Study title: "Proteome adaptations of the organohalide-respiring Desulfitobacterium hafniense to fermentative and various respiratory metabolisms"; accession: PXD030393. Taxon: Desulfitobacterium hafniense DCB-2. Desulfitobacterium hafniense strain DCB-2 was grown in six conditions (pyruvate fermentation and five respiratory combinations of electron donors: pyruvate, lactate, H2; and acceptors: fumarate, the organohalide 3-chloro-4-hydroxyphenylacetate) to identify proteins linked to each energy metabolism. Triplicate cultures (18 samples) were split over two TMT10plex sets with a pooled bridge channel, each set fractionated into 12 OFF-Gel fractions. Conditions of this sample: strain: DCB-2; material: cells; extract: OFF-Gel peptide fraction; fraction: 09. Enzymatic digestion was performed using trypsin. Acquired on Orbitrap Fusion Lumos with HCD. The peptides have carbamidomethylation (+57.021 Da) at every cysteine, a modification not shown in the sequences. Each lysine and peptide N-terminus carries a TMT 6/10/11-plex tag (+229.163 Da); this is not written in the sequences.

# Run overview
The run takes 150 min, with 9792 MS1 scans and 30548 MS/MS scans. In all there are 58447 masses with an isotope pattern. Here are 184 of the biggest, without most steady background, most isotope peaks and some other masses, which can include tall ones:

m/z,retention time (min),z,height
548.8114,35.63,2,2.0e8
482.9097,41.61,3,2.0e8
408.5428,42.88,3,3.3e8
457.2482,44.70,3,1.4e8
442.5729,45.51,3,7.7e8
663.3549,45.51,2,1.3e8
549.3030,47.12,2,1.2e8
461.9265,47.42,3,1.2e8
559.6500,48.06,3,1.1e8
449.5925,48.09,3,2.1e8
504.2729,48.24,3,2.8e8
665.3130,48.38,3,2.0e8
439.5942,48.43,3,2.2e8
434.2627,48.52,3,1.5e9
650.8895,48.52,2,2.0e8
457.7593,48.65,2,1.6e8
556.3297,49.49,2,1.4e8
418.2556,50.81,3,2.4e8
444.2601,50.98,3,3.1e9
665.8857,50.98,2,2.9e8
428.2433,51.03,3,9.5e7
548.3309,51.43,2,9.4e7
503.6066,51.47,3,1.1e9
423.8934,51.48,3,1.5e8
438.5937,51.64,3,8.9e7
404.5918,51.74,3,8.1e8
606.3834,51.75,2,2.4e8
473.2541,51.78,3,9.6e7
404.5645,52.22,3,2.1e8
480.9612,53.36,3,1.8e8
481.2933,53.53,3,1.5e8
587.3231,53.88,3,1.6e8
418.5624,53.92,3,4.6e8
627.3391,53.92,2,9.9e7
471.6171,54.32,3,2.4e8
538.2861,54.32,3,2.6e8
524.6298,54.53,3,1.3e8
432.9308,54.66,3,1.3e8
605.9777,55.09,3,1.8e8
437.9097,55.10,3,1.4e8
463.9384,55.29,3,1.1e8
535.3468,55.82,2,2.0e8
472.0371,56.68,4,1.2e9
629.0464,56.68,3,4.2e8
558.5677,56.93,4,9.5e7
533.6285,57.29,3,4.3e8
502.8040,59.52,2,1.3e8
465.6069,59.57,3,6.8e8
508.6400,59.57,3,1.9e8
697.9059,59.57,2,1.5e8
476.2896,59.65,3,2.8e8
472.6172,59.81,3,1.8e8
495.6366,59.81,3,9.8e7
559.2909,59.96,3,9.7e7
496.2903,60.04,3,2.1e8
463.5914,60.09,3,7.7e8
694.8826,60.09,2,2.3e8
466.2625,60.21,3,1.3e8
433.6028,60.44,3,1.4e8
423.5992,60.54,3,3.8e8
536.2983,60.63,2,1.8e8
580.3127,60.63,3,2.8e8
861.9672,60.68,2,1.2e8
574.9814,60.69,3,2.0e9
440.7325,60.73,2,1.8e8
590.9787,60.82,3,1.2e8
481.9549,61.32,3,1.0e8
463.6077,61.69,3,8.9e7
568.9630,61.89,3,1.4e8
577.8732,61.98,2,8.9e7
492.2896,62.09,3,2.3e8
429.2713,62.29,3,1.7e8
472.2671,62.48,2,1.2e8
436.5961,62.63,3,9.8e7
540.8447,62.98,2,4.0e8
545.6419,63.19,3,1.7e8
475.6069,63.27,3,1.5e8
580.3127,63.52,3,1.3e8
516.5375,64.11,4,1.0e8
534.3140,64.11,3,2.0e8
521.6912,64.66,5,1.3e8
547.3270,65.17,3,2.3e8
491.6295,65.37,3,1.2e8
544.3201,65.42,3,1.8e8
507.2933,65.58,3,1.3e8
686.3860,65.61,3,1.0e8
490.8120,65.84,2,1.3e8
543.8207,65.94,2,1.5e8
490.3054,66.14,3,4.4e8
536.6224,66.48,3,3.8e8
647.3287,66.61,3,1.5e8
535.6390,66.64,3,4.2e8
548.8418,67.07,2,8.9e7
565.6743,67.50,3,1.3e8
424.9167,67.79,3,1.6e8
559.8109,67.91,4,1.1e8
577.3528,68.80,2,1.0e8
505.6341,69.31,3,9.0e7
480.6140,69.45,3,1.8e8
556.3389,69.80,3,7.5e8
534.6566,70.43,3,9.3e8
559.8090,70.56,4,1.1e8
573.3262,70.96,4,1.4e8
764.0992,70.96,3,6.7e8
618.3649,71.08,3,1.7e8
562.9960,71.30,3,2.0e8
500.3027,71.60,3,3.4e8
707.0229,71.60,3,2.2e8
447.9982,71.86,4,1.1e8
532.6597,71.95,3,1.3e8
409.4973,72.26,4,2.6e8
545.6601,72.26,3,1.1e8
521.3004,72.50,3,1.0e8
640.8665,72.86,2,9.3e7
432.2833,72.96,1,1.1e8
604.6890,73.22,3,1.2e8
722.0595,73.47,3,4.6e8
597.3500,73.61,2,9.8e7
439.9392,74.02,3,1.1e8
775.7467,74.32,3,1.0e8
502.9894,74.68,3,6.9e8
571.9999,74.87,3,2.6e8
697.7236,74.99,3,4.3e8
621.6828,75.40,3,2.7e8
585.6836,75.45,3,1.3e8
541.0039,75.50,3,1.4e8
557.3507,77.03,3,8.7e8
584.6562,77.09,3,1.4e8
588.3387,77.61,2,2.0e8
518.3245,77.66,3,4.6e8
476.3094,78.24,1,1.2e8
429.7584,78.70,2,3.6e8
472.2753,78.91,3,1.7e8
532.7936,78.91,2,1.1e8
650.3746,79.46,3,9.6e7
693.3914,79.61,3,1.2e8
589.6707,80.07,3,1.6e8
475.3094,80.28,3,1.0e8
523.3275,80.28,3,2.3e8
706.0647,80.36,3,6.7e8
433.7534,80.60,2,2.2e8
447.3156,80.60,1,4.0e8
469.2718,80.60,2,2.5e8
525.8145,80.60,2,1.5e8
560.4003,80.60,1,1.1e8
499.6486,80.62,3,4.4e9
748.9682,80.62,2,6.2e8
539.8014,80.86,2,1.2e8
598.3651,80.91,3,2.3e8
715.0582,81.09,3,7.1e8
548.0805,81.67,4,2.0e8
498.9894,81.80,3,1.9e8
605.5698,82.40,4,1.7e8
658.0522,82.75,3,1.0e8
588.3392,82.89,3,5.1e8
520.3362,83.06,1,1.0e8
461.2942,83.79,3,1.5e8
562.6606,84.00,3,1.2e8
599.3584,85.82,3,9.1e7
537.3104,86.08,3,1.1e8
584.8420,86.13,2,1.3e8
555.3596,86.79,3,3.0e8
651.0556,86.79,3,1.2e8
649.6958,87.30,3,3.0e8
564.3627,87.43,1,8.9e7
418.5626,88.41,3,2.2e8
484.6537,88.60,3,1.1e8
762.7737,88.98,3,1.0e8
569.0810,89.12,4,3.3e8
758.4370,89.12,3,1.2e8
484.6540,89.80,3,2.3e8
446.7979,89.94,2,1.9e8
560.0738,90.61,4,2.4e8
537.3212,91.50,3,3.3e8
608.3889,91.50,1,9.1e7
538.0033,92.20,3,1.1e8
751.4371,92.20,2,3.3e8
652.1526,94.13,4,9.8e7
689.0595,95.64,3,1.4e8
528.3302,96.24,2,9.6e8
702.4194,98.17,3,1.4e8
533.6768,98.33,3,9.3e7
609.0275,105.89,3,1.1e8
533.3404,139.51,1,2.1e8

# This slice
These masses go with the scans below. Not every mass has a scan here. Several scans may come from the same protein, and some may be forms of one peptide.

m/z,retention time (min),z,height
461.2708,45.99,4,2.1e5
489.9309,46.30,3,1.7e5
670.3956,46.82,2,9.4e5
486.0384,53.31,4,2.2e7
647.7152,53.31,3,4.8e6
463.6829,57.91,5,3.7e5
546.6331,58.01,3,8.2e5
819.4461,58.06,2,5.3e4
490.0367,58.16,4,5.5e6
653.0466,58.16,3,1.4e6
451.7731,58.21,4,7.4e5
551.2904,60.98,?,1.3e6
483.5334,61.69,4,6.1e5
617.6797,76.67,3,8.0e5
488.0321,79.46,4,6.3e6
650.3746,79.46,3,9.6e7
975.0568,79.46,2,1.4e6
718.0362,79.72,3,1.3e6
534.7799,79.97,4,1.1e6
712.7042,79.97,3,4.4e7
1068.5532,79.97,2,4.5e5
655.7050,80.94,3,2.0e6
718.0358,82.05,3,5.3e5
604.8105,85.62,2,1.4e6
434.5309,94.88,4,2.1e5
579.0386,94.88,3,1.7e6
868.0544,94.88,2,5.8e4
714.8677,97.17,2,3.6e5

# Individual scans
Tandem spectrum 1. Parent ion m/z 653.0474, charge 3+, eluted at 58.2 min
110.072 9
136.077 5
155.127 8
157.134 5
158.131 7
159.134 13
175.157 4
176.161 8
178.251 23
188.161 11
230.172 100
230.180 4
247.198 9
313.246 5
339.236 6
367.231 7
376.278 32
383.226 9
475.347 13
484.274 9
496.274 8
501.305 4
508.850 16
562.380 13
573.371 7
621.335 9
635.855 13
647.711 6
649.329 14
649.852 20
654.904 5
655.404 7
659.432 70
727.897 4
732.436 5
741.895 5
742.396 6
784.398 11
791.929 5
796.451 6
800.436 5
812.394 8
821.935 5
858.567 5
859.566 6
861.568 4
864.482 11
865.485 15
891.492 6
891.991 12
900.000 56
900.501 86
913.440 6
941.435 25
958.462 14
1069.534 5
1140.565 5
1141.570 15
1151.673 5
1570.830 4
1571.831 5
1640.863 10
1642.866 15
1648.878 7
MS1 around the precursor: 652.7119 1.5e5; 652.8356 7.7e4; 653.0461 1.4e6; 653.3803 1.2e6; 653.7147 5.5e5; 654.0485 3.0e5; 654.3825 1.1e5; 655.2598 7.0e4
Fragment assignments: imm(H) 110.072, imm(Y) 136.077, intact tag 230.172, a1 339.236, b1 367.231, y1 376.278, y2 475.347, b2 496.274, y5++ 508.850, y3 562.380, y6++ 573.371, a3 621.335, b3 649.329, b6++ 649.852, y7++ 654.904, y7++ iso1 655.404, y4 659.432, b8++ 741.895, b8++ iso1 742.396, a4 784.398, b4 812.394, a5 913.440, b5 941.435
Best candidate: HEH(ox)YEKPSVK (prob. 70%)

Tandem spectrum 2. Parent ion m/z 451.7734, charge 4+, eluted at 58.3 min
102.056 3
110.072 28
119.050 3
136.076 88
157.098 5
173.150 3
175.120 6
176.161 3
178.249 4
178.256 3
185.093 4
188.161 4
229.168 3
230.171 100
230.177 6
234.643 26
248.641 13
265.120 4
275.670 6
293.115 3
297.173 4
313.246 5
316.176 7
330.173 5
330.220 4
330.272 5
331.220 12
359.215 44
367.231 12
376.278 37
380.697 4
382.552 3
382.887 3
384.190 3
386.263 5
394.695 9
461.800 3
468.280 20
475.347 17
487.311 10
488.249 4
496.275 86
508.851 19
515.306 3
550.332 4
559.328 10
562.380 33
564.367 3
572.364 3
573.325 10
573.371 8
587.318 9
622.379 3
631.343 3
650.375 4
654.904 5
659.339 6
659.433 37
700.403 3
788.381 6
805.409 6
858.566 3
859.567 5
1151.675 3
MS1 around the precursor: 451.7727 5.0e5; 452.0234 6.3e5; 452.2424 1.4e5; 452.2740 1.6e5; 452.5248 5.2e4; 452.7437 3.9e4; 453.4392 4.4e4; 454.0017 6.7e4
Fragment assignments: imm(E) 102.056, imm(H) 110.072, imm(Y) 136.076, PS-CO internal 157.098, PS internal 185.093, intact tag 230.171, b2++ 248.641, YE-CO internal 265.120, YE internal 293.115, b3++ 330.173, y4++ 330.220, a1 331.220, b1 359.215, y1 376.278, b5+++ 382.552, b5+++ iso1 382.887, b4++ 394.695, a2 468.280, y2 475.347, EK internal 487.311, b2 496.275, y5++ 508.851, y3 562.380, y6-H2O++ 564.367, b5++ 573.325, y6++ 573.371, a3 631.343, YEK internal 650.375, y7++ 654.904, b3 659.339, y4 659.433, b4 788.381
Best candidate: EHYEKPSVK (prob. 99%)

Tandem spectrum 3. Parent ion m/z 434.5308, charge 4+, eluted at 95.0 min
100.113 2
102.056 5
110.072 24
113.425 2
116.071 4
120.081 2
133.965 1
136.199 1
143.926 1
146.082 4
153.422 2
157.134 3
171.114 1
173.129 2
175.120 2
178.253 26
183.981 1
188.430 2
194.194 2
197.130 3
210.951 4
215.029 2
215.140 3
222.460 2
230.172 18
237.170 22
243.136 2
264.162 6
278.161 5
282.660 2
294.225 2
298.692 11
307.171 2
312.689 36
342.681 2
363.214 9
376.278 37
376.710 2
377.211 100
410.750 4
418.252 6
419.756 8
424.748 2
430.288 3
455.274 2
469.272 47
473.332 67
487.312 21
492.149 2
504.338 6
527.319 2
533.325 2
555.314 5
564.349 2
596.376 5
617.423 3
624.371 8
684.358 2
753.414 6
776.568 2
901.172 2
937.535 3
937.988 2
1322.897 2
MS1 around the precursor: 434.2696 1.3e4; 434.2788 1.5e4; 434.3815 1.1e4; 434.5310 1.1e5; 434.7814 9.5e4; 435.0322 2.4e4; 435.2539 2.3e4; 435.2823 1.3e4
Fragment assignments: imm(E) 102.056, imm(H) 110.072, IG internal 171.114, VP internal 197.130, EL-CO internal 215.140, intact tag 230.172, y2++ 237.170, EL internal 243.136, b4++ 312.689, y1 376.278, b5++ 377.211, b6-H2O++ 424.748, b2 430.288, b7++ 469.272, y2 473.332, b3 487.312, a4 596.376, b4 624.371, b5 753.414, b7 937.535
Best candidate: SIGHELAIIVPK (prob. 99%)

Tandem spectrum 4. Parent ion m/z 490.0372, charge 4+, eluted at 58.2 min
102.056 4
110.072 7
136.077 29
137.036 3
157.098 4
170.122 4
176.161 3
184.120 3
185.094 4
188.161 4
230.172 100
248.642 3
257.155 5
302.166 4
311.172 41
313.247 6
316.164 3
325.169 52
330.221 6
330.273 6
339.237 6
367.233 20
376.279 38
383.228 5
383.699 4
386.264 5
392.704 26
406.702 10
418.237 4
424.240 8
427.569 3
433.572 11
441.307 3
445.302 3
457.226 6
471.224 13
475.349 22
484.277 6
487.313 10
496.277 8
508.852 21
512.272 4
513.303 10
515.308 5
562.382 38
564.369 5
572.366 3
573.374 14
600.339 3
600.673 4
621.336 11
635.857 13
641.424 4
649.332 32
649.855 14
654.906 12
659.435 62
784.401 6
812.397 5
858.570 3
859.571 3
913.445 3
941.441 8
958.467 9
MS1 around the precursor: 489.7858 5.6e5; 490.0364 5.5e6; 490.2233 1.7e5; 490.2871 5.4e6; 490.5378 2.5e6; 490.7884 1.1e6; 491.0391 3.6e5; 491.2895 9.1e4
Relative to scan 2, the neutral mass is about 153.06 Da heavier. The peaks in common include scan 2's y1, y2, y3, y4, y4++, y5++, y6++ and y7++. Moved by the same mass, divided by the ion's charge: scan 2's b2 to 649.332 (b3 here), b2++ to 325.169 (b3++ here), b3 to 812.397 (b4 here), b3++ to 406.702 (b4++ here), b4 to 941.441 (b5 here).
Fragment assignments: imm(E) 102.056, imm(H) 110.072, imm(Y) 136.077, PS-CO internal 157.098, b1++ 184.120, PS internal 185.094, intact tag 230.172, b2++ 248.642, b3-H2O++ 316.164, b3++ 325.169, y4++ 330.221, a1 339.237, b1 367.233, y1 376.279, b4++ 406.702, b6+++ 433.572, b5++ 471.224, y2 475.349, EK internal 487.313, b2 496.277, y5++ 508.852, y3 562.382, y6-H2O++ 564.369, y6++ 573.374, a3 621.336, y4-H2O 641.424, b3 649.332, b6++ 649.855, y7++ 654.906, y4 659.435, a4 784.401, b4 812.397, a5 913.445, b5 941.441
Best candidate: HEH(ox)YEKPSVK (prob. 85%); or H(ox)EHYEKPSVK (prob. 5%)
Too few site-determining ions to place the modification firmly.

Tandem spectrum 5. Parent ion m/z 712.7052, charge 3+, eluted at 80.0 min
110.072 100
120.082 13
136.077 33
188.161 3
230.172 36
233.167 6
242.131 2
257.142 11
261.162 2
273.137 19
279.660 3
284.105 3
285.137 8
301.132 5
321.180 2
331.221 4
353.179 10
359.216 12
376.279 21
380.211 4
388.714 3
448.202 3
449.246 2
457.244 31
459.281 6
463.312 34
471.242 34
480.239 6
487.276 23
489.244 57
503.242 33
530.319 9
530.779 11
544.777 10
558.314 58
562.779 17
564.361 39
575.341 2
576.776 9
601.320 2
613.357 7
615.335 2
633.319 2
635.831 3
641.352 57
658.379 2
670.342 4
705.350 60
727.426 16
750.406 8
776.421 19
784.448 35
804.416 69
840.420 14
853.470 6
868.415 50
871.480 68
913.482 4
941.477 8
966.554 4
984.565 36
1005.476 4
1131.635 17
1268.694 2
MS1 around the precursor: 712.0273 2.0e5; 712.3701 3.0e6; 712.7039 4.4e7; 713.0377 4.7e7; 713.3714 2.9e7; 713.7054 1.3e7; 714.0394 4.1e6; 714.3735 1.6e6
Fragment assignments: imm(H) 110.072, imm(F) 120.082, imm(Y) 136.077, intact tag 230.172, FL-CO internal 233.167, HF-CO internal 257.142, FL internal 261.162, YH-CO internal 273.137, HF internal 285.137, YH internal 301.132, a1 331.221, b1 359.216, y1 376.279, YHF internal 448.202, a2 459.281, y2 463.312, b2 487.276, b6++ 503.242, a3 530.319, b3 558.314, y3 564.361, b7++ 576.776, b8++ 633.319, b4-CH4SO 641.352, b4 705.350, y4 727.426, y5 784.448, b5-CH4SO 804.416, a5 840.420, y6-H2O 853.470, b5 868.415, y6 871.480, b6-CH4SO 941.477, y7-H2O 966.554, y7 984.565, b6 1005.476, y8 1131.635, y9 1268.694
Best candidate: EQAM(ox)YHFLSGYTSK (prob. 99%)

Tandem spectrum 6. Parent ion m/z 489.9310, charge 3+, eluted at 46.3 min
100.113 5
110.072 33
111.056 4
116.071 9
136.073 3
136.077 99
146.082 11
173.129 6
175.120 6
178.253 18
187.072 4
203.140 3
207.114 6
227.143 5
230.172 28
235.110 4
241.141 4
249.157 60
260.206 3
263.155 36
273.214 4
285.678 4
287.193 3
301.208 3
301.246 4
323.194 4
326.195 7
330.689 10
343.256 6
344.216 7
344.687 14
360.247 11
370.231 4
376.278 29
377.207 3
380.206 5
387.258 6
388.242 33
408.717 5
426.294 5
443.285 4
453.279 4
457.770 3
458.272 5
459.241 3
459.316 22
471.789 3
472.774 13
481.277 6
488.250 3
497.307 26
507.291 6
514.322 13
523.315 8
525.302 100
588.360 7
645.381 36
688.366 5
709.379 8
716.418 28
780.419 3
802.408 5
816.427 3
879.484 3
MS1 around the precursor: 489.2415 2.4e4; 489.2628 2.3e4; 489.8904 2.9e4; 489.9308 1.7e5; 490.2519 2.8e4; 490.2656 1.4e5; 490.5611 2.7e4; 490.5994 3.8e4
Fragment assignments: imm(H) 110.072, imm(Y) 136.077, GE internal 187.072, YA-CO internal 207.114, intact tag 230.172, YA internal 235.110, b3++ 263.155, b1 287.193, b4++ 344.687, a2 360.247, b2-H2O 370.231, y1 376.278, b5++ 380.206, b2 388.242, b6++ 408.717, y2-CH4SO 459.316, a3 497.307, b3-H2O 507.291, y2 523.315, b3 525.302, y3-CH4SO 588.360, y4-CH4SO 645.381, b4 688.366, y4 709.379, y5-CH4SO 716.418, y5 780.419, b6 816.427, y6-CH4SO 879.484
Best candidate: GTHYAGEM(ox)K (prob. 99%)

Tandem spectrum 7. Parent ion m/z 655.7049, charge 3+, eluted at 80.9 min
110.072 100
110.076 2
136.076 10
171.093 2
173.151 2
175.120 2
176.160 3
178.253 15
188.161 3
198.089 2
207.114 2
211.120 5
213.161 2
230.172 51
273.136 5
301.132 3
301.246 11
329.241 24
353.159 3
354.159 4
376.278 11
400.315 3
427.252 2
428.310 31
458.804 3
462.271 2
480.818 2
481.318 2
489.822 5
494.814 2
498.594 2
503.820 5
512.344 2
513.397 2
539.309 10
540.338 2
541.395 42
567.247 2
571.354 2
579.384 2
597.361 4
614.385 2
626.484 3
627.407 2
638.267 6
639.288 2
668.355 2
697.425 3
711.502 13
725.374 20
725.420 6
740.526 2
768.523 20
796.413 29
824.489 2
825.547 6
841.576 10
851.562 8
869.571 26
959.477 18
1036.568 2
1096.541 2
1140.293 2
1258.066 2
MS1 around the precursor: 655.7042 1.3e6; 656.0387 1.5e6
Fragment assignments: imm(H) 110.072, imm(Y) 136.076, VL internal 213.161, intact tag 230.172, HY-CO internal 273.136, HY internal 301.132, a1 301.246, b1 329.241, GGTH internal 353.159, y1 376.278, a2 400.315, b2 428.310, b8-H2O++ 494.814, b8++ 503.820, a3 513.397, y2 539.309, b3 541.395, y3 668.355, b5 711.502, y4 725.374, a6 740.526, b6 768.523, y5 796.413, a7 841.576, b7-H2O 851.562, b7 869.571, y6 959.477, y7 1096.541
Best candidate: VVLIGGTHYAGEM(diox)K (prob. 90%)

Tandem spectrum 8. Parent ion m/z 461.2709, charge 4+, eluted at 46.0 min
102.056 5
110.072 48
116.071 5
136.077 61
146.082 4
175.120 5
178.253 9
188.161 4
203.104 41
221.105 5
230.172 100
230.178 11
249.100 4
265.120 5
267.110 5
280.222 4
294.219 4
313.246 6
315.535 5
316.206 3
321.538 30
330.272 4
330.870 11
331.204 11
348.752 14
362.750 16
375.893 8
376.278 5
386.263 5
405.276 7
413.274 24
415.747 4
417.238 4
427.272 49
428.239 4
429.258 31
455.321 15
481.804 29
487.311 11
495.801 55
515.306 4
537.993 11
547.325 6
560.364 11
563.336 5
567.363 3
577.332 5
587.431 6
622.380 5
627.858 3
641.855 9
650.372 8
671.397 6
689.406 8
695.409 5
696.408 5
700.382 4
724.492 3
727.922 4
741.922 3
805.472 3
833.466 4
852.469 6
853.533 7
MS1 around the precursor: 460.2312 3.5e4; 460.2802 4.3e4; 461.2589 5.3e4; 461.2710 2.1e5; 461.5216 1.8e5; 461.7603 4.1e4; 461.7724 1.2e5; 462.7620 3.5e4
Fragment assignments: imm(E) 102.056, imm(H) 110.072, imm(Y) 136.077, y2 203.104, intact tag 230.172, HE-H2O internal 249.100, HE internal 267.110, b1++ 294.219, b4+++ 330.870, b4+++ iso1 331.204, b2++ 362.750, b3++ 427.272, b6+++ 428.239, KP internal 455.321, EK internal 487.311, b4++ 495.801, b7+++ 547.325, y3 560.364, b5++ 577.332, b1 587.431, b6++ 641.855, YEK internal 650.372, y4-H2O 671.397, y4 689.406, b2 724.492, y5 852.469, b3 853.533
Best candidate: KHEHYEKPS (prob. 99%)

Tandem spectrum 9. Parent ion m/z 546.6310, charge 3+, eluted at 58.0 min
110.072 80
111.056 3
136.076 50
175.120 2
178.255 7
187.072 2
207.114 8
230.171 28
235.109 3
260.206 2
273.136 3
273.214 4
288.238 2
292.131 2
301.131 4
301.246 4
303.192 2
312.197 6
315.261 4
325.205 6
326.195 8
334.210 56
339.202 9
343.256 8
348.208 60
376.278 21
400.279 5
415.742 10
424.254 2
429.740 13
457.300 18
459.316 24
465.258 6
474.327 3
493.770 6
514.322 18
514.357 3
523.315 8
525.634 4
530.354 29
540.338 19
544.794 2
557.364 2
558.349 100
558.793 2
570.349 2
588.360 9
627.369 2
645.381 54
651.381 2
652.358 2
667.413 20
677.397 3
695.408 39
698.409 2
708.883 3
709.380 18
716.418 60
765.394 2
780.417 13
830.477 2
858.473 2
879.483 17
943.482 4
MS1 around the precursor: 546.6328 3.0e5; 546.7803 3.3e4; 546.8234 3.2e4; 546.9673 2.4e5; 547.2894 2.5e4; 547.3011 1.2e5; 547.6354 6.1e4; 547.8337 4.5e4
Relative to scan 6, this peptide measures about 170.10 Da heavier. Shared peaks include scan 6's y1, y2, y4 and y5. Shifted by that mass, divided by the ion's charge: scan 6's b1 to 457.300 (b3 here), b2 to 558.349 (b4 here), b3 to 695.408 (b5 here), b3++ to 348.208 (b5++ here), b4 to 858.473 (b6 here).
Fragment assignments: imm(H) 110.072, imm(Y) 136.076, GE internal 187.072, YA-CO internal 207.114, intact tag 230.171, YA internal 235.109, HY-CO internal 273.136, YAG internal 292.131, HY internal 301.131, a1 315.261, b5-H2O++ 339.202, b1 343.256, b5++ 348.208, y1 376.278, b2 400.279, b6++ 429.740, b3 457.300, y2-CH4SO 459.316, b7++ 465.258, b8++ 493.770, y2 523.315, a4 530.354, b4-H2O 540.338, b4 558.349, y3-CH4SO 588.360, y4-CH4SO 645.381, y3 652.358, a5 667.413, b5-H2O 677.397, b5 695.408, y4 709.380, y5-CH4SO 716.418, y5 780.417, a6 830.477, b6 858.473, y6-CH4SO 879.483, y6 943.482
Best candidate: IGGTHYAGEM(ox)K (prob. 99%)

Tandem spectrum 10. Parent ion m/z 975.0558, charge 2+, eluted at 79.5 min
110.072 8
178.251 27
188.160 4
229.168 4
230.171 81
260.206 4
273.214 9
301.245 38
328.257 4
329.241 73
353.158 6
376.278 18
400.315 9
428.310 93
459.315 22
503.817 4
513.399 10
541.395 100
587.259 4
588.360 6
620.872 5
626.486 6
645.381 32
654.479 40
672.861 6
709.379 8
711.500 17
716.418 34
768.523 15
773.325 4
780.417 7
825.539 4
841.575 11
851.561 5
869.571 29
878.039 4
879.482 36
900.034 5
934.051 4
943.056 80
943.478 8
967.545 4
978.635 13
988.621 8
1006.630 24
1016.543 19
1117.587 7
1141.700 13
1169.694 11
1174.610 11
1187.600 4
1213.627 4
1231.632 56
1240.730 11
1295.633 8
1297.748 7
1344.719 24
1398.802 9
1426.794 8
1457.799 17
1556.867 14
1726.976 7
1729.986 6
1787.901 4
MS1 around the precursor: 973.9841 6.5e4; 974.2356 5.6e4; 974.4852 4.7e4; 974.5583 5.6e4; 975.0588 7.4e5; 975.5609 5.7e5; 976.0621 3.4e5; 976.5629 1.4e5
Compared with scan 9, the neutral mass is about 311.23 Da heavier. Recurring here: scan 9's y1, y4, y5 and y6. Moved by the same mass: that scan's b1 to 654.479 (b4 here), b2 to 711.500 (b5 here), b3 to 768.523 (b6 here), b4 to 869.571 (b7 here), b5 to 1006.630 (b8 here).
Fragment assignments: imm(H) 110.072, intact tag 230.171, a1 301.245, b1 329.241, GGTH internal 353.158, y1 376.278, a2 400.315, b2 428.310, y2-CH4SO 459.315, b8++ 503.817, a3 513.399, b3 541.395, y3-CH4SO 588.360, b10++ 620.872, a4 626.486, y4-CH4SO 645.381, b4 654.479, y4 709.379, b5 711.500, y5-CH4SO 716.418, b6 768.523, y5 780.417, a7 841.575, b7-H2O 851.561, b7 869.571, y6-CH4SO 879.482, parent-CH4SO++ 943.056, y6 943.478, a8 978.635, b8-H2O 988.621, b8 1006.630, y7-CH4SO 1016.543, y8-CH4SO 1117.587, a9 1141.700, b9 1169.694, y9-CH4SO 1174.610, y10-CH4SO 1231.632, b10 1240.730, y10 1295.633, b11 1297.748, y11-CH4SO 1344.719, a12 1398.802, b12 1426.794, y12-CH4SO 1457.799, y13-CH4SO 1556.867
Best candidate: VVLIGGTHYAGEM(ox)K (prob. 99%)

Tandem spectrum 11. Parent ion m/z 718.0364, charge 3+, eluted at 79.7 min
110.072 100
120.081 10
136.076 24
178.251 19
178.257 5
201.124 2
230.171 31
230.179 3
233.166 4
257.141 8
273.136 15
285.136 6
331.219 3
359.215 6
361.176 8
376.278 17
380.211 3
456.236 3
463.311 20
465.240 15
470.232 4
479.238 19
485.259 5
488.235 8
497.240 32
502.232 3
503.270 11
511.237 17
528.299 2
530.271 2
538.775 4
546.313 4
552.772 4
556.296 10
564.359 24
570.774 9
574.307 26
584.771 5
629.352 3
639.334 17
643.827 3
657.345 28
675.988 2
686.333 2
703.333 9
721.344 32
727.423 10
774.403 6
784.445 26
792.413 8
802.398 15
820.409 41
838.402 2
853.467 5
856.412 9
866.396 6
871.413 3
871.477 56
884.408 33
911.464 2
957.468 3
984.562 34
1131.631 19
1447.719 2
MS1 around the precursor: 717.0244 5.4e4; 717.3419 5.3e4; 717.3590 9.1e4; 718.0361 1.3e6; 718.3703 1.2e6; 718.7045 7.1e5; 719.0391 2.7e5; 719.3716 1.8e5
Compared with scan 5, the neutral mass is about 15.99 Da heavier. Recurring here: that scan's y1, y2, y3, y4, y5, y6, y7 and y8. Shifted by that mass, divided by the ion's charge: that scan's b4 to 721.344, b5 to 884.408, b6++ to 511.237, b7++ to 584.771.
Fragment assignments: imm(H) 110.072, imm(F) 120.081, imm(Y) 136.076, LS internal 201.124, intact tag 230.171, HF-CO internal 257.141, HF internal 285.136, a1 331.219, b1 359.215, y1 376.278, y2 463.311, b6-H2O++ 502.232, b6++ 511.237, y3 564.359, b7++ 584.771, b4-H2O 703.333, b4 721.344, y4 727.423, y5 784.445, y6-H2O 853.467, a5 856.412, b5-H2O 866.396, y6 871.477, b5 884.408, y7 984.562, y8 1131.631
Best candidate: EQAM(diox)YHFLSGYTSK (prob. 85%)

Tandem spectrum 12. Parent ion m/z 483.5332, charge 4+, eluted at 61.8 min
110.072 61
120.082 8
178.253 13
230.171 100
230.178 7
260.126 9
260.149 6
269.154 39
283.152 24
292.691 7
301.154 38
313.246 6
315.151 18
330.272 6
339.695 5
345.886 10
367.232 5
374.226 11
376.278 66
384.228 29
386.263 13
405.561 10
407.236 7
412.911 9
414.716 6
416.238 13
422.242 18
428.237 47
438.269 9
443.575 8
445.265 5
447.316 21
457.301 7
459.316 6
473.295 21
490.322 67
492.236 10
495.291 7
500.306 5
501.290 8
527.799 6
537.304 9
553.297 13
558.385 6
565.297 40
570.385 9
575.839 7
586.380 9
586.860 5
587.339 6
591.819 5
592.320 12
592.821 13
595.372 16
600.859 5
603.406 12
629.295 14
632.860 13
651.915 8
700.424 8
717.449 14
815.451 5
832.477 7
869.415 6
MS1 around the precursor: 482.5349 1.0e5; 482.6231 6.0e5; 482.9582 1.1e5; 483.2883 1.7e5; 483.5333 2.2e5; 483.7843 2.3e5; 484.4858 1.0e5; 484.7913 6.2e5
Fragment assignments: imm(H) 110.072, intact tag 230.171, b3++ 315.151, y1 376.278, b6+++ 405.561, b2-CH4SO 428.237, b7+++ 443.575, y2-NH3 473.295, y2 490.322, b2 492.236, b3-CH4SO 565.297, y3-NH3 586.380, y6-NH3++ 586.860, KDN internal 587.339, y6++ 595.372, y3 603.406, b3 629.295, y7++ 651.915, y4-NH3 700.424, y4 717.449, y5-NH3 815.451, y5 832.477
Best candidate: M(ox)DHLKDNLNK (prob. 98%)

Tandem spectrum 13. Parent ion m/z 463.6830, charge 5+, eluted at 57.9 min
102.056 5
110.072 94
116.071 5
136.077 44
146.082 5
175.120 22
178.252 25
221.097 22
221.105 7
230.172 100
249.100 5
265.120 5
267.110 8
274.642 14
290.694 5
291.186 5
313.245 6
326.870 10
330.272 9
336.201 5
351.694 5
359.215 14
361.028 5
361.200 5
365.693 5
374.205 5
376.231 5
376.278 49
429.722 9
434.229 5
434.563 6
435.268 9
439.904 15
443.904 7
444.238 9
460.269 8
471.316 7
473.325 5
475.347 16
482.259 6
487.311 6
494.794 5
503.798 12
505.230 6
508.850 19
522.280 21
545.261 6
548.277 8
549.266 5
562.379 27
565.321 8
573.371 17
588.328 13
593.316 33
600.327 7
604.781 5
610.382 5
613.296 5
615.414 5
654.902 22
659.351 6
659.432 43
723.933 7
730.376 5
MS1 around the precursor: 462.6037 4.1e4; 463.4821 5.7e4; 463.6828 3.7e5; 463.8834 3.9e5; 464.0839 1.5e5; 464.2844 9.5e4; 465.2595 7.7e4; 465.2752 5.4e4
Compared with scan 4, the neutral mass is about 357.26 Da heavier. Recurring here: that scan's y1, y2, y3, y4, y5++, y6++ and y7++. Shifted by that mass, divided by the ion's charge: scan 4's b3++ to 503.798 (b4++ here).
Fragment assignments: imm(E) 102.056, imm(H) 110.072, imm(Y) 136.077, intact tag 230.172, EH-H2O internal 249.100, EH internal 267.110, b4+++ 336.201, y1 376.278, b3++ 435.268, y2 475.347, EK internal 487.311, b4-H2O++ 494.794, b4++ 503.798, y5++ 508.850, y3 562.379, y6++ 573.371, y7++ 654.902, y4 659.432
Best candidate: KH(ox)EHYEKPSVK (prob. 65%); or KHEH(ox)YEKPSVK (prob. 5%)
Too few site-determining ions to place the modification firmly.

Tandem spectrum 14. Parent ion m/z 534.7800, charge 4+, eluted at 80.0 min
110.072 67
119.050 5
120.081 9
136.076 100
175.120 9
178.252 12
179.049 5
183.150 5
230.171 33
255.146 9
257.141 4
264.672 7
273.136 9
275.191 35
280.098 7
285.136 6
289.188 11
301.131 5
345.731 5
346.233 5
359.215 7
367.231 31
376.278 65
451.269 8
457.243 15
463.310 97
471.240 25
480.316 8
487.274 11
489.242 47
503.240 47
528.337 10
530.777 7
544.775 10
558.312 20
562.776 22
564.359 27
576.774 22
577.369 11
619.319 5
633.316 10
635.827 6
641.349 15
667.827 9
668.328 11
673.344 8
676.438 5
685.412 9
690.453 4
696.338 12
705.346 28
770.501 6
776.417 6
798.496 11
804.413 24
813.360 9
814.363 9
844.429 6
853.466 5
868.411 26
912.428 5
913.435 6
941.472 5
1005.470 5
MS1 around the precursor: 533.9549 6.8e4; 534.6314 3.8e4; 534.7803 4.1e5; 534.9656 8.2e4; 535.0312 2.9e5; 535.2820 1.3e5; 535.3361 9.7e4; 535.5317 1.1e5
The same neutral mass as scan 5, at another charge and at about the same time. The peaks in common include that scan's b5, b6, b6++, b7++, b8++, y1, y2 and y3.
Fragment assignments: imm(H) 110.072, imm(F) 120.081, imm(Y) 136.076, intact tag 230.171, HF-CO internal 257.141, YH-CO internal 273.136, HF internal 285.136, YH internal 301.131, b1 359.215, y1 376.278, y2 463.310, b2 487.274, b6++ 503.240, b3 558.312, y3 564.359, b7++ 576.774, b8++ 633.316, b4-CH4SO 641.349, b9-H2O++ 667.827, b9-H2O++ iso1 668.328, b10-H2O++ 696.338, b4 705.346, b5-CH4SO 804.413, y6-H2O 853.466, b5 868.411, b6-CH4SO 941.472, b6 1005.470
Best candidate: EQAM(ox)YHFLSGYTSK (prob. 99%)

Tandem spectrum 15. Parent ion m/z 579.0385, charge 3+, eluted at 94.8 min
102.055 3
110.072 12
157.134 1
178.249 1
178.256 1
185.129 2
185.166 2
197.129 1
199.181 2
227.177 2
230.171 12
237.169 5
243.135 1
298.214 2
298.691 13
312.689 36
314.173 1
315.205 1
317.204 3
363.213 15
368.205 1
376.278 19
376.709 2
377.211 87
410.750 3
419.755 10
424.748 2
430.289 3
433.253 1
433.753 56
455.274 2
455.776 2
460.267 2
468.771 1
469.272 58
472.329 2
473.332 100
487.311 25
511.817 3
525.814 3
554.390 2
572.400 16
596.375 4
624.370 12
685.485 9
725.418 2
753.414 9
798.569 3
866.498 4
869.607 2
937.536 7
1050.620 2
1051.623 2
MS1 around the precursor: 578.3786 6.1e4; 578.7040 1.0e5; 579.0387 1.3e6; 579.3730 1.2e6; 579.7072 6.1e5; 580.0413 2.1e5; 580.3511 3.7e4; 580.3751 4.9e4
The same neutral mass as scan 3, at another charge and at about the same time. The peaks in common include that scan's b4++, b5, b5++, b7, b7++, y1, y2 and y2++.
Fragment assignments: imm(E) 102.055, imm(H) 110.072, LA-CO internal 157.134, LA internal 185.129, VP internal 197.129, II-CO internal 199.181, II internal 227.177, intact tag 230.171, y2++ 237.169, EL internal 243.135, LAI internal 298.214, b4++ 312.689, ELA internal 314.173, b1 317.204, b5-H2O++ 368.205, y1 376.278, b5++ 377.211, b6-H2O++ 424.748, b2 430.289, b6++ 433.753, b7-H2O++ 460.267, b7++ 469.272, y2 473.332, b3 487.311, b8++ 525.814, y3-H2O 554.390, y3 572.400, a4 596.375, b4 624.370, y4 685.485, a5 725.418, b5 753.414, y5 798.569, b6 866.498, y6 869.607, b7 937.536, b8 1050.620, b8 iso1 1051.623
Best candidate: SIGHELAIIVPK (prob. 99%)

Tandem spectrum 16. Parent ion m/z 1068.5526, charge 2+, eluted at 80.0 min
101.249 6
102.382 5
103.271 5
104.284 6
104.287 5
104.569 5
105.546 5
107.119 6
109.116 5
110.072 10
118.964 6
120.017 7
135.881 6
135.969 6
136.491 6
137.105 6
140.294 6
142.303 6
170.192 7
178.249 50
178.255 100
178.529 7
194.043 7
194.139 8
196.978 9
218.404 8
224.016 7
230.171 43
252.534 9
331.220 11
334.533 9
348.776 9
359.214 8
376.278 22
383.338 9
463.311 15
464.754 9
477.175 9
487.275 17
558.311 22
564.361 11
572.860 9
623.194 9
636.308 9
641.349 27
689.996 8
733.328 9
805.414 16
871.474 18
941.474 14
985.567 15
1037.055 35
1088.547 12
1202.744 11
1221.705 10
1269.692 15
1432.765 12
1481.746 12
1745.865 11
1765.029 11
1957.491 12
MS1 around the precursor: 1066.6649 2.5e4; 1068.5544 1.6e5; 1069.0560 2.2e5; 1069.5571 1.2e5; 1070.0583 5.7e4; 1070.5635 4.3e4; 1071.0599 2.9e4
Same neutral mass as scan 14, in a different charge state and at about the same time. The peaks in common include that scan's b1, b2, b3, y1, y2 and y3.
Fragment assignments: imm(H) 110.072, intact tag 230.171, a1 331.220, b1 359.214, y1 376.278, y2 463.311, b2 487.275, b3 558.311, y3 564.361, b4-CH4SO 641.349, y6 871.474, b6-CH4SO 941.474, b7-CH4SO 1088.547
Best candidate: EQAM(ox)YHFLSGYTSK (prob. 99%)

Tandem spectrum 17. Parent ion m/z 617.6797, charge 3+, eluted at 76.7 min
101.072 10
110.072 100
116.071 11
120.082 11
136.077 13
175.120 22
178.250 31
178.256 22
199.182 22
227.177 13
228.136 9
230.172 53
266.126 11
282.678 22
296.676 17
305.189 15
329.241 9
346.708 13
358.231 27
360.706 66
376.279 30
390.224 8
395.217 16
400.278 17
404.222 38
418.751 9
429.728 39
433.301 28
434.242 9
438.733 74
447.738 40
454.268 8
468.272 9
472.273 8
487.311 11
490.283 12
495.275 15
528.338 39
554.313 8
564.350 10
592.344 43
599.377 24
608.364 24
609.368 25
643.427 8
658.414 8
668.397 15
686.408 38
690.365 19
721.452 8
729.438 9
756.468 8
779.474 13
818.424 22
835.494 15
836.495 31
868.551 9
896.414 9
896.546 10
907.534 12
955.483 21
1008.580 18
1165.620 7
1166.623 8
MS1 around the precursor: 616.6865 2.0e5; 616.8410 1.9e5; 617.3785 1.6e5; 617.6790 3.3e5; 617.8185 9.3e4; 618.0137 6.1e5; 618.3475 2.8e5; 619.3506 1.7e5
Fragment assignments: imm(Q) 101.072, imm(H) 110.072, y1 175.120, intact tag 230.172, b2 400.278, b3 528.338, b4 599.377, a5 658.414, b5-H2O 668.397, b5 686.408, y5 690.365, y6 818.424, a7 868.551, b7 896.546, y7 955.483, y9 1165.620, y9 iso1 1166.623
Best candidate: GLQASPIHQCLLER (prob. 99%)

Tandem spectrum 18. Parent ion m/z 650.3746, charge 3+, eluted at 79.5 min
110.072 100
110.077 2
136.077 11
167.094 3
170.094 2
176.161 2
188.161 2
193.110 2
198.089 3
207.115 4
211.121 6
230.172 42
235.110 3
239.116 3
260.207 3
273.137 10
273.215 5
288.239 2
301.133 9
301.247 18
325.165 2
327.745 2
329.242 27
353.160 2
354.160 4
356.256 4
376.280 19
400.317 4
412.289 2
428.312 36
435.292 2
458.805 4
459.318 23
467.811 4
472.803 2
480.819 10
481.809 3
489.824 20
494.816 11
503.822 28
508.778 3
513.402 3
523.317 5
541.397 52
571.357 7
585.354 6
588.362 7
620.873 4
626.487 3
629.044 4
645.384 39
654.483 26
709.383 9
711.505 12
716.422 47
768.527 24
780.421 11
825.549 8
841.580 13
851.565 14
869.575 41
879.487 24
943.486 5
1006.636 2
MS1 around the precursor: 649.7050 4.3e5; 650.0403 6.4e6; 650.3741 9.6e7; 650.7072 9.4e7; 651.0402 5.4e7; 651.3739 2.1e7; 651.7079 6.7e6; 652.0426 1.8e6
The same neutral mass as scan 10, at another charge and at about the same time. The peaks in common include that scan's b7, b8, b8++, b10++, y1, y4, y5 and y6.
Fragment assignments: imm(H) 110.072, imm(Y) 136.077, YA-CO internal 207.115, TH-CO internal 211.121, intact tag 230.172, YA internal 235.110, TH internal 239.116, HY-CO internal 273.137, HY internal 301.133, a1 301.247, b1 329.242, GGTH internal 353.160, y1 376.280, a2 400.317, b2 428.312, y2-CH4SO 459.318, b8-H2O++ 494.816, b8++ 503.822, a3 513.402, y2 523.317, b3 541.397, b9++ 585.354, y3-CH4SO 588.362, b10++ 620.873, a4 626.487, parent-CH4SO+++ 629.044, y4-CH4SO 645.384, b4 654.483, y4 709.383, b5 711.505, y5-CH4SO 716.422, b6 768.527, y5 780.421, a7 841.580, b7-H2O 851.565, b7 869.575, y6-CH4SO 879.487, y6 943.486, b8 1006.636
Best candidate: VVLIGGTHYAGEM(ox)K (prob. 99%)

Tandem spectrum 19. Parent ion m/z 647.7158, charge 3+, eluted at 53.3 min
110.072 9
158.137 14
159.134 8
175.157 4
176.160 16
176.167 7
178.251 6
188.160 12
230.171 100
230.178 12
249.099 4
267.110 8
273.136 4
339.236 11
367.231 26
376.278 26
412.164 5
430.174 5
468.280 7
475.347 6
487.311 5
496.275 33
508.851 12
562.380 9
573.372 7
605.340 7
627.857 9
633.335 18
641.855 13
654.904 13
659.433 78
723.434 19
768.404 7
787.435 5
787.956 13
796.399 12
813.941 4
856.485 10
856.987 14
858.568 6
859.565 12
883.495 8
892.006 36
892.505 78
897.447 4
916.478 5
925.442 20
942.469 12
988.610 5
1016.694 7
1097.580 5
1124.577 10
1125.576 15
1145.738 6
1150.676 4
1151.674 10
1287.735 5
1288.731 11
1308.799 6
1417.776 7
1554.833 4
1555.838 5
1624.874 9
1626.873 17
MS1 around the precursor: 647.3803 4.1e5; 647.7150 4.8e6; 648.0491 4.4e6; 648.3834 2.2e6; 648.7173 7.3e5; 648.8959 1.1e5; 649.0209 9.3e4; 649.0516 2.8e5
Relative to scan 4, the neutral mass is about 15.99 Da lighter. Recurring here: that scan's b2, y1, y2, y3, y4, y5++, y6++ and y7++. Shifted by that mass, divided by the ion's charge: scan 4's b3 to 633.335, b4 to 796.399, b5 to 925.442, b6++ to 641.855.
Fragment assignments: imm(H) 110.072, intact tag 230.171, EH-H2O internal 249.099, EH internal 267.110, a1 339.236, b1 367.231, y1 376.278, EHY-H2O internal 412.164, EHY internal 430.174, a2 468.280, y2 475.347, EK internal 487.311, b2 496.275, y5++ 508.851, y3 562.380, y6++ 573.372, a3 605.340, b3 633.335, b6++ 641.855, y7++ 654.904, y4 659.433, y8++ 723.434, a4 768.404, HYEK internal 787.435, y9++ 787.956, b4 796.399, a5 897.447, b5 925.442, y5 1016.694, y6 1145.738, y7 1308.799
Best candidate: HEHYEKPSVK (prob. 99%)

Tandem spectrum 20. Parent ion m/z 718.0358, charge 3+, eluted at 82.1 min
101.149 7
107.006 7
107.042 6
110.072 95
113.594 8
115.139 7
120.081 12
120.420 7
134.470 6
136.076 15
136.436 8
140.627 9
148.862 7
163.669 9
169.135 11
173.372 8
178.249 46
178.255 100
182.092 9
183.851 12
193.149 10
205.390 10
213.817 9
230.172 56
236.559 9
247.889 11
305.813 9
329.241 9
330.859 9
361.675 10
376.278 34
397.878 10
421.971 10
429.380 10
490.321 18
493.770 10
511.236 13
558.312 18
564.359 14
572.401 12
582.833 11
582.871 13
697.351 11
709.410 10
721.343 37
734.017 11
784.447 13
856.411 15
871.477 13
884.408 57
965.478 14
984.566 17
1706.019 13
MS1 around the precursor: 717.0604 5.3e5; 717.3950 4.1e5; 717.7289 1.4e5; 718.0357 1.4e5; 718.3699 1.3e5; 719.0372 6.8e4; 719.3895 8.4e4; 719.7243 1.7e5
Same precursor as scan 11, but 2 min later. Shared peaks include that scan's b4, b5, b6++, y1, y3, y5, y6 and y7.
Fragment assignments: imm(H) 110.072, imm(F) 120.081, imm(Y) 136.076, intact tag 230.172, y1 376.278, b6++ 511.236, b3 558.312, y3 564.359, y4-H2O 709.410, b4 721.343, y5 784.447, a5 856.411, y6 871.477, b5 884.408, y7 984.566
Best candidate: EQAM(diox)YHFLSGYTSK (prob. 90%)

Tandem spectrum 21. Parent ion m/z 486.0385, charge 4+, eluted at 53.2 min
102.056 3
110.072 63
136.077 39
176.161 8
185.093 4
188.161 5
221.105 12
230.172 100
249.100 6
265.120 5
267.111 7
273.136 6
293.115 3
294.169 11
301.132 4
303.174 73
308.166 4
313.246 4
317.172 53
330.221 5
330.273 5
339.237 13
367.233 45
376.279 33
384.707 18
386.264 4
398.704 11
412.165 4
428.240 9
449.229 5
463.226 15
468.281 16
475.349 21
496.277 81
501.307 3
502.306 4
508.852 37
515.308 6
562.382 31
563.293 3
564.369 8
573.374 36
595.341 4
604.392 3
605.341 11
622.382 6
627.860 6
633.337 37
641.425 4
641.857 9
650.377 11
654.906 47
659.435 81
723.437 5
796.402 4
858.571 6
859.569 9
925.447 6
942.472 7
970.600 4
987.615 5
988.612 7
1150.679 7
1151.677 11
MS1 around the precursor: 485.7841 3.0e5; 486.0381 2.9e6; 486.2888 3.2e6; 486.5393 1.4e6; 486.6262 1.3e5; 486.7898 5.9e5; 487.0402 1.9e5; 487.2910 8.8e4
The same neutral mass as scan 19, in a different charge state and at about the same time. Recurring here: scan 19's y1, y2, y3, y4, y5++, y6++, y7++ and y8++.
Fragment assignments: imm(E) 102.056, imm(H) 110.072, imm(Y) 136.077, PS internal 185.093, intact tag 230.172, EH-H2O internal 249.100, YE-CO internal 265.120, EH internal 267.111, HY-CO internal 273.136, YE internal 293.115, HY internal 301.132, b3-H2O++ 308.166, b3++ 317.172, y4++ 330.221, a1 339.237, b1 367.233, y1 376.279, b4++ 398.704, b6+++ 428.240, b5++ 463.226, a2 468.281, y2 475.349, b2 496.277, y5++ 508.852, y3 562.382, y6-H2O++ 564.369, y6++ 573.374, a3 605.341, b3 633.337, y4-H2O 641.425, b6++ 641.857, YEK internal 650.377, y7++ 654.906, y4 659.435, y8++ 723.437, b4 796.402, b5 925.447
Best candidate: HEHYEKPSVK (prob. 99%)

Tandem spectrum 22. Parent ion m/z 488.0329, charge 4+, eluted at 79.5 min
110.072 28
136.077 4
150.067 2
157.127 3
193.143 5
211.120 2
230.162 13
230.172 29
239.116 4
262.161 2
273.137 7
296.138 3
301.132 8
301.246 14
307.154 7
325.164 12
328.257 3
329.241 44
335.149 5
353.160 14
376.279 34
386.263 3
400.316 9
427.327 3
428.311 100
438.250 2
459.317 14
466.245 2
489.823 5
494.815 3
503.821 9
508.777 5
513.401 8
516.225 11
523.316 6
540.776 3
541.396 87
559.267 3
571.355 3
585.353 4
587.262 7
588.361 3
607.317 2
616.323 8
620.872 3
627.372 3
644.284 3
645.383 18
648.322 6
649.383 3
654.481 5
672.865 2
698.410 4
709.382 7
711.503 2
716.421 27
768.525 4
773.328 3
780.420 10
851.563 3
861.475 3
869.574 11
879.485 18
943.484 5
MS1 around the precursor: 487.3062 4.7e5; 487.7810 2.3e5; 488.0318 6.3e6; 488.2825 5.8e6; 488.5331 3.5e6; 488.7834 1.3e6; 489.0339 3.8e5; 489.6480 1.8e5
Same neutral mass as scan 18, in a different charge state and at about the same time. Recurring here: that scan's b8++, b9++, b10++, y1, y2, y4, y5 and y6.
Fragment assignments: imm(H) 110.072, imm(Y) 136.077, TH-CO internal 211.120, y2-CH4SO++ 230.162, intact tag 230.172, TH internal 239.116, y2++ 262.161, HY-CO internal 273.137, GTH internal 296.138, HY internal 301.132, a1 301.246, b1 329.241, GGTH internal 353.160, y1 376.279, a2 400.316, b2 428.311, y2-CH4SO 459.317, b8-H2O++ 494.815, b8++ 503.821, y7-CH4SO++ 508.777, a3 513.401, y2 523.316, y7++ 540.776, b3 541.396, b9++ 585.353, y3-CH4SO 588.361, y10-CH4SO++ 616.323, b10++ 620.872, y4-CH4SO 645.383, y10++ 648.322, b11++ 649.383, b4 654.481, y4 709.382, b5 711.503, y5-CH4SO 716.421, b6 768.525, y5 780.420, b7-H2O 851.563, b7 869.574, y6-CH4SO 879.485, y6 943.484
Best candidate: VVLIGGTHYAGEM(ox)K (prob. 99%)

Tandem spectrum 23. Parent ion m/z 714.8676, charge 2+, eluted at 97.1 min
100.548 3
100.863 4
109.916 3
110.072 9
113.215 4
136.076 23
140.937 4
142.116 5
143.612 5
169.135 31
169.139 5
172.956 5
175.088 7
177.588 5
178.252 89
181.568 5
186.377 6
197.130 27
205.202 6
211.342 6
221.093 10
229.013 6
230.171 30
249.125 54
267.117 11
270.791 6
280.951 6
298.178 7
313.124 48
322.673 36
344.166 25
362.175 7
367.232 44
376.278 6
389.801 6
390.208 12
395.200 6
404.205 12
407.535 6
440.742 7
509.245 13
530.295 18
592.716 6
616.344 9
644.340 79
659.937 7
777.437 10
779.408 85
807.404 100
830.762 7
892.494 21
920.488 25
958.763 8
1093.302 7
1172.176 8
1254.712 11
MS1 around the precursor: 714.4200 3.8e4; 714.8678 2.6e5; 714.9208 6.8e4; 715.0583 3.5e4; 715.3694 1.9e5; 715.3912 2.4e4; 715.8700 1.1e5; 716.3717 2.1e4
Fragment assignments: imm(H) 110.072, imm(Y) 136.076, intact tag 230.171, y2-CH4SO 249.125, y2 313.124, PVM(ox) internal 344.166, b1 367.232, b4-H2O++ 395.200, b4++ 404.205, y4 509.245, b2 530.295, a3 616.344, b3 644.340, a4 779.408, b4 807.404, a5 892.494, b5 920.488
Best candidate: HYNYIPVM(ox)F (prob. 99%)

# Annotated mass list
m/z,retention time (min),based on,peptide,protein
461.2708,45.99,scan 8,KHEHYEKPS,rpsU
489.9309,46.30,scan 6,GTHYAGEM(ox)K,pckA
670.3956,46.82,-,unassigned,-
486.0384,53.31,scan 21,HEHYEKPSVK,rpsU
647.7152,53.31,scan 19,HEHYEKPSVK,rpsU
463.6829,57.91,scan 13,KH(ox)EHYEKPSVK (uncertain),"rpsU, if the peptide is right"
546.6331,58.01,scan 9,IGGTHYAGEM(ox)K,pckA
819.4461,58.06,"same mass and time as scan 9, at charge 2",IGGTHYAGEM(ox)K,pckA
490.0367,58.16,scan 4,HEH(ox)YEKPSVK (site uncertain),rpsU
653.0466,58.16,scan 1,HEH(ox)YEKPSVK (uncertain),"rpsU, if the peptide is right"
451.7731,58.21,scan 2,EHYEKPSVK,rpsU
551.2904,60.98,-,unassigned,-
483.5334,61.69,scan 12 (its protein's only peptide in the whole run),M(ox)DHLKDNLNK,Protein O-D-mannosyltransferase (B8FXR3) (rests on one peptide)
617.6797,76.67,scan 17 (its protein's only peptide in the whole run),GLQASPIHQCLLER,carB (rests on one peptide)
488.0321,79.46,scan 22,VVLIGGTHYAGEM(ox)K,pckA
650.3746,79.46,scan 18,VVLIGGTHYAGEM(ox)K,pckA
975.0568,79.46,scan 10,VVLIGGTHYAGEM(ox)K,pckA
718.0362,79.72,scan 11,EQAM(diox)YHFLSGYTSK,pckA
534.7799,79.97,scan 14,EQAM(ox)YHFLSGYTSK,pckA
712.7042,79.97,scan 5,EQAM(ox)YHFLSGYTSK,pckA
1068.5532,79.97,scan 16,EQAM(ox)YHFLSGYTSK,pckA
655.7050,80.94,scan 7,VVLIGGTHYAGEM(diox)K,pckA
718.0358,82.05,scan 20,EQAM(diox)YHFLSGYTSK,pckA
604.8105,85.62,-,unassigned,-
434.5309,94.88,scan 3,SIGHELAIIVPK,Pentapeptide repeat protein (B8FXQ2)
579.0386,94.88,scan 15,SIGHELAIIVPK,Pentapeptide repeat protein (B8FXQ2)
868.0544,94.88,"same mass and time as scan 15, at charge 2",SIGHELAIIVPK,Pentapeptide repeat protein (B8FXQ2)
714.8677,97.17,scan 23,HYNYIPVM(ox)F,Pentapeptide repeat protein (B8FXQ2)

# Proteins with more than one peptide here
- Scans 2, 4, 8, 19 and 21: 3 peptides of Small ribosomal subunit protein bS21 (rpsU, B8FUM7). These scans cover residues 34-44 of its 58 residues. Scans 1 and 13 may belong here too.
- Scans 3, 15 and 23: 2 peptides of Pentapeptide repeat protein (Dhaf_4656, B8FXQ2). These scans cover residues 245-253 and 286-297 of its 357 residues.
- Scans 5, 6, 7, 9, 10, 11, 14, 16, 18, 20 and 22: 4 peptides of Phosphoenolpyruvate carboxykinase (ATP) (pckA, B8FZX0). These scans cover residues 170-183 and 348-361 of its 513 residues.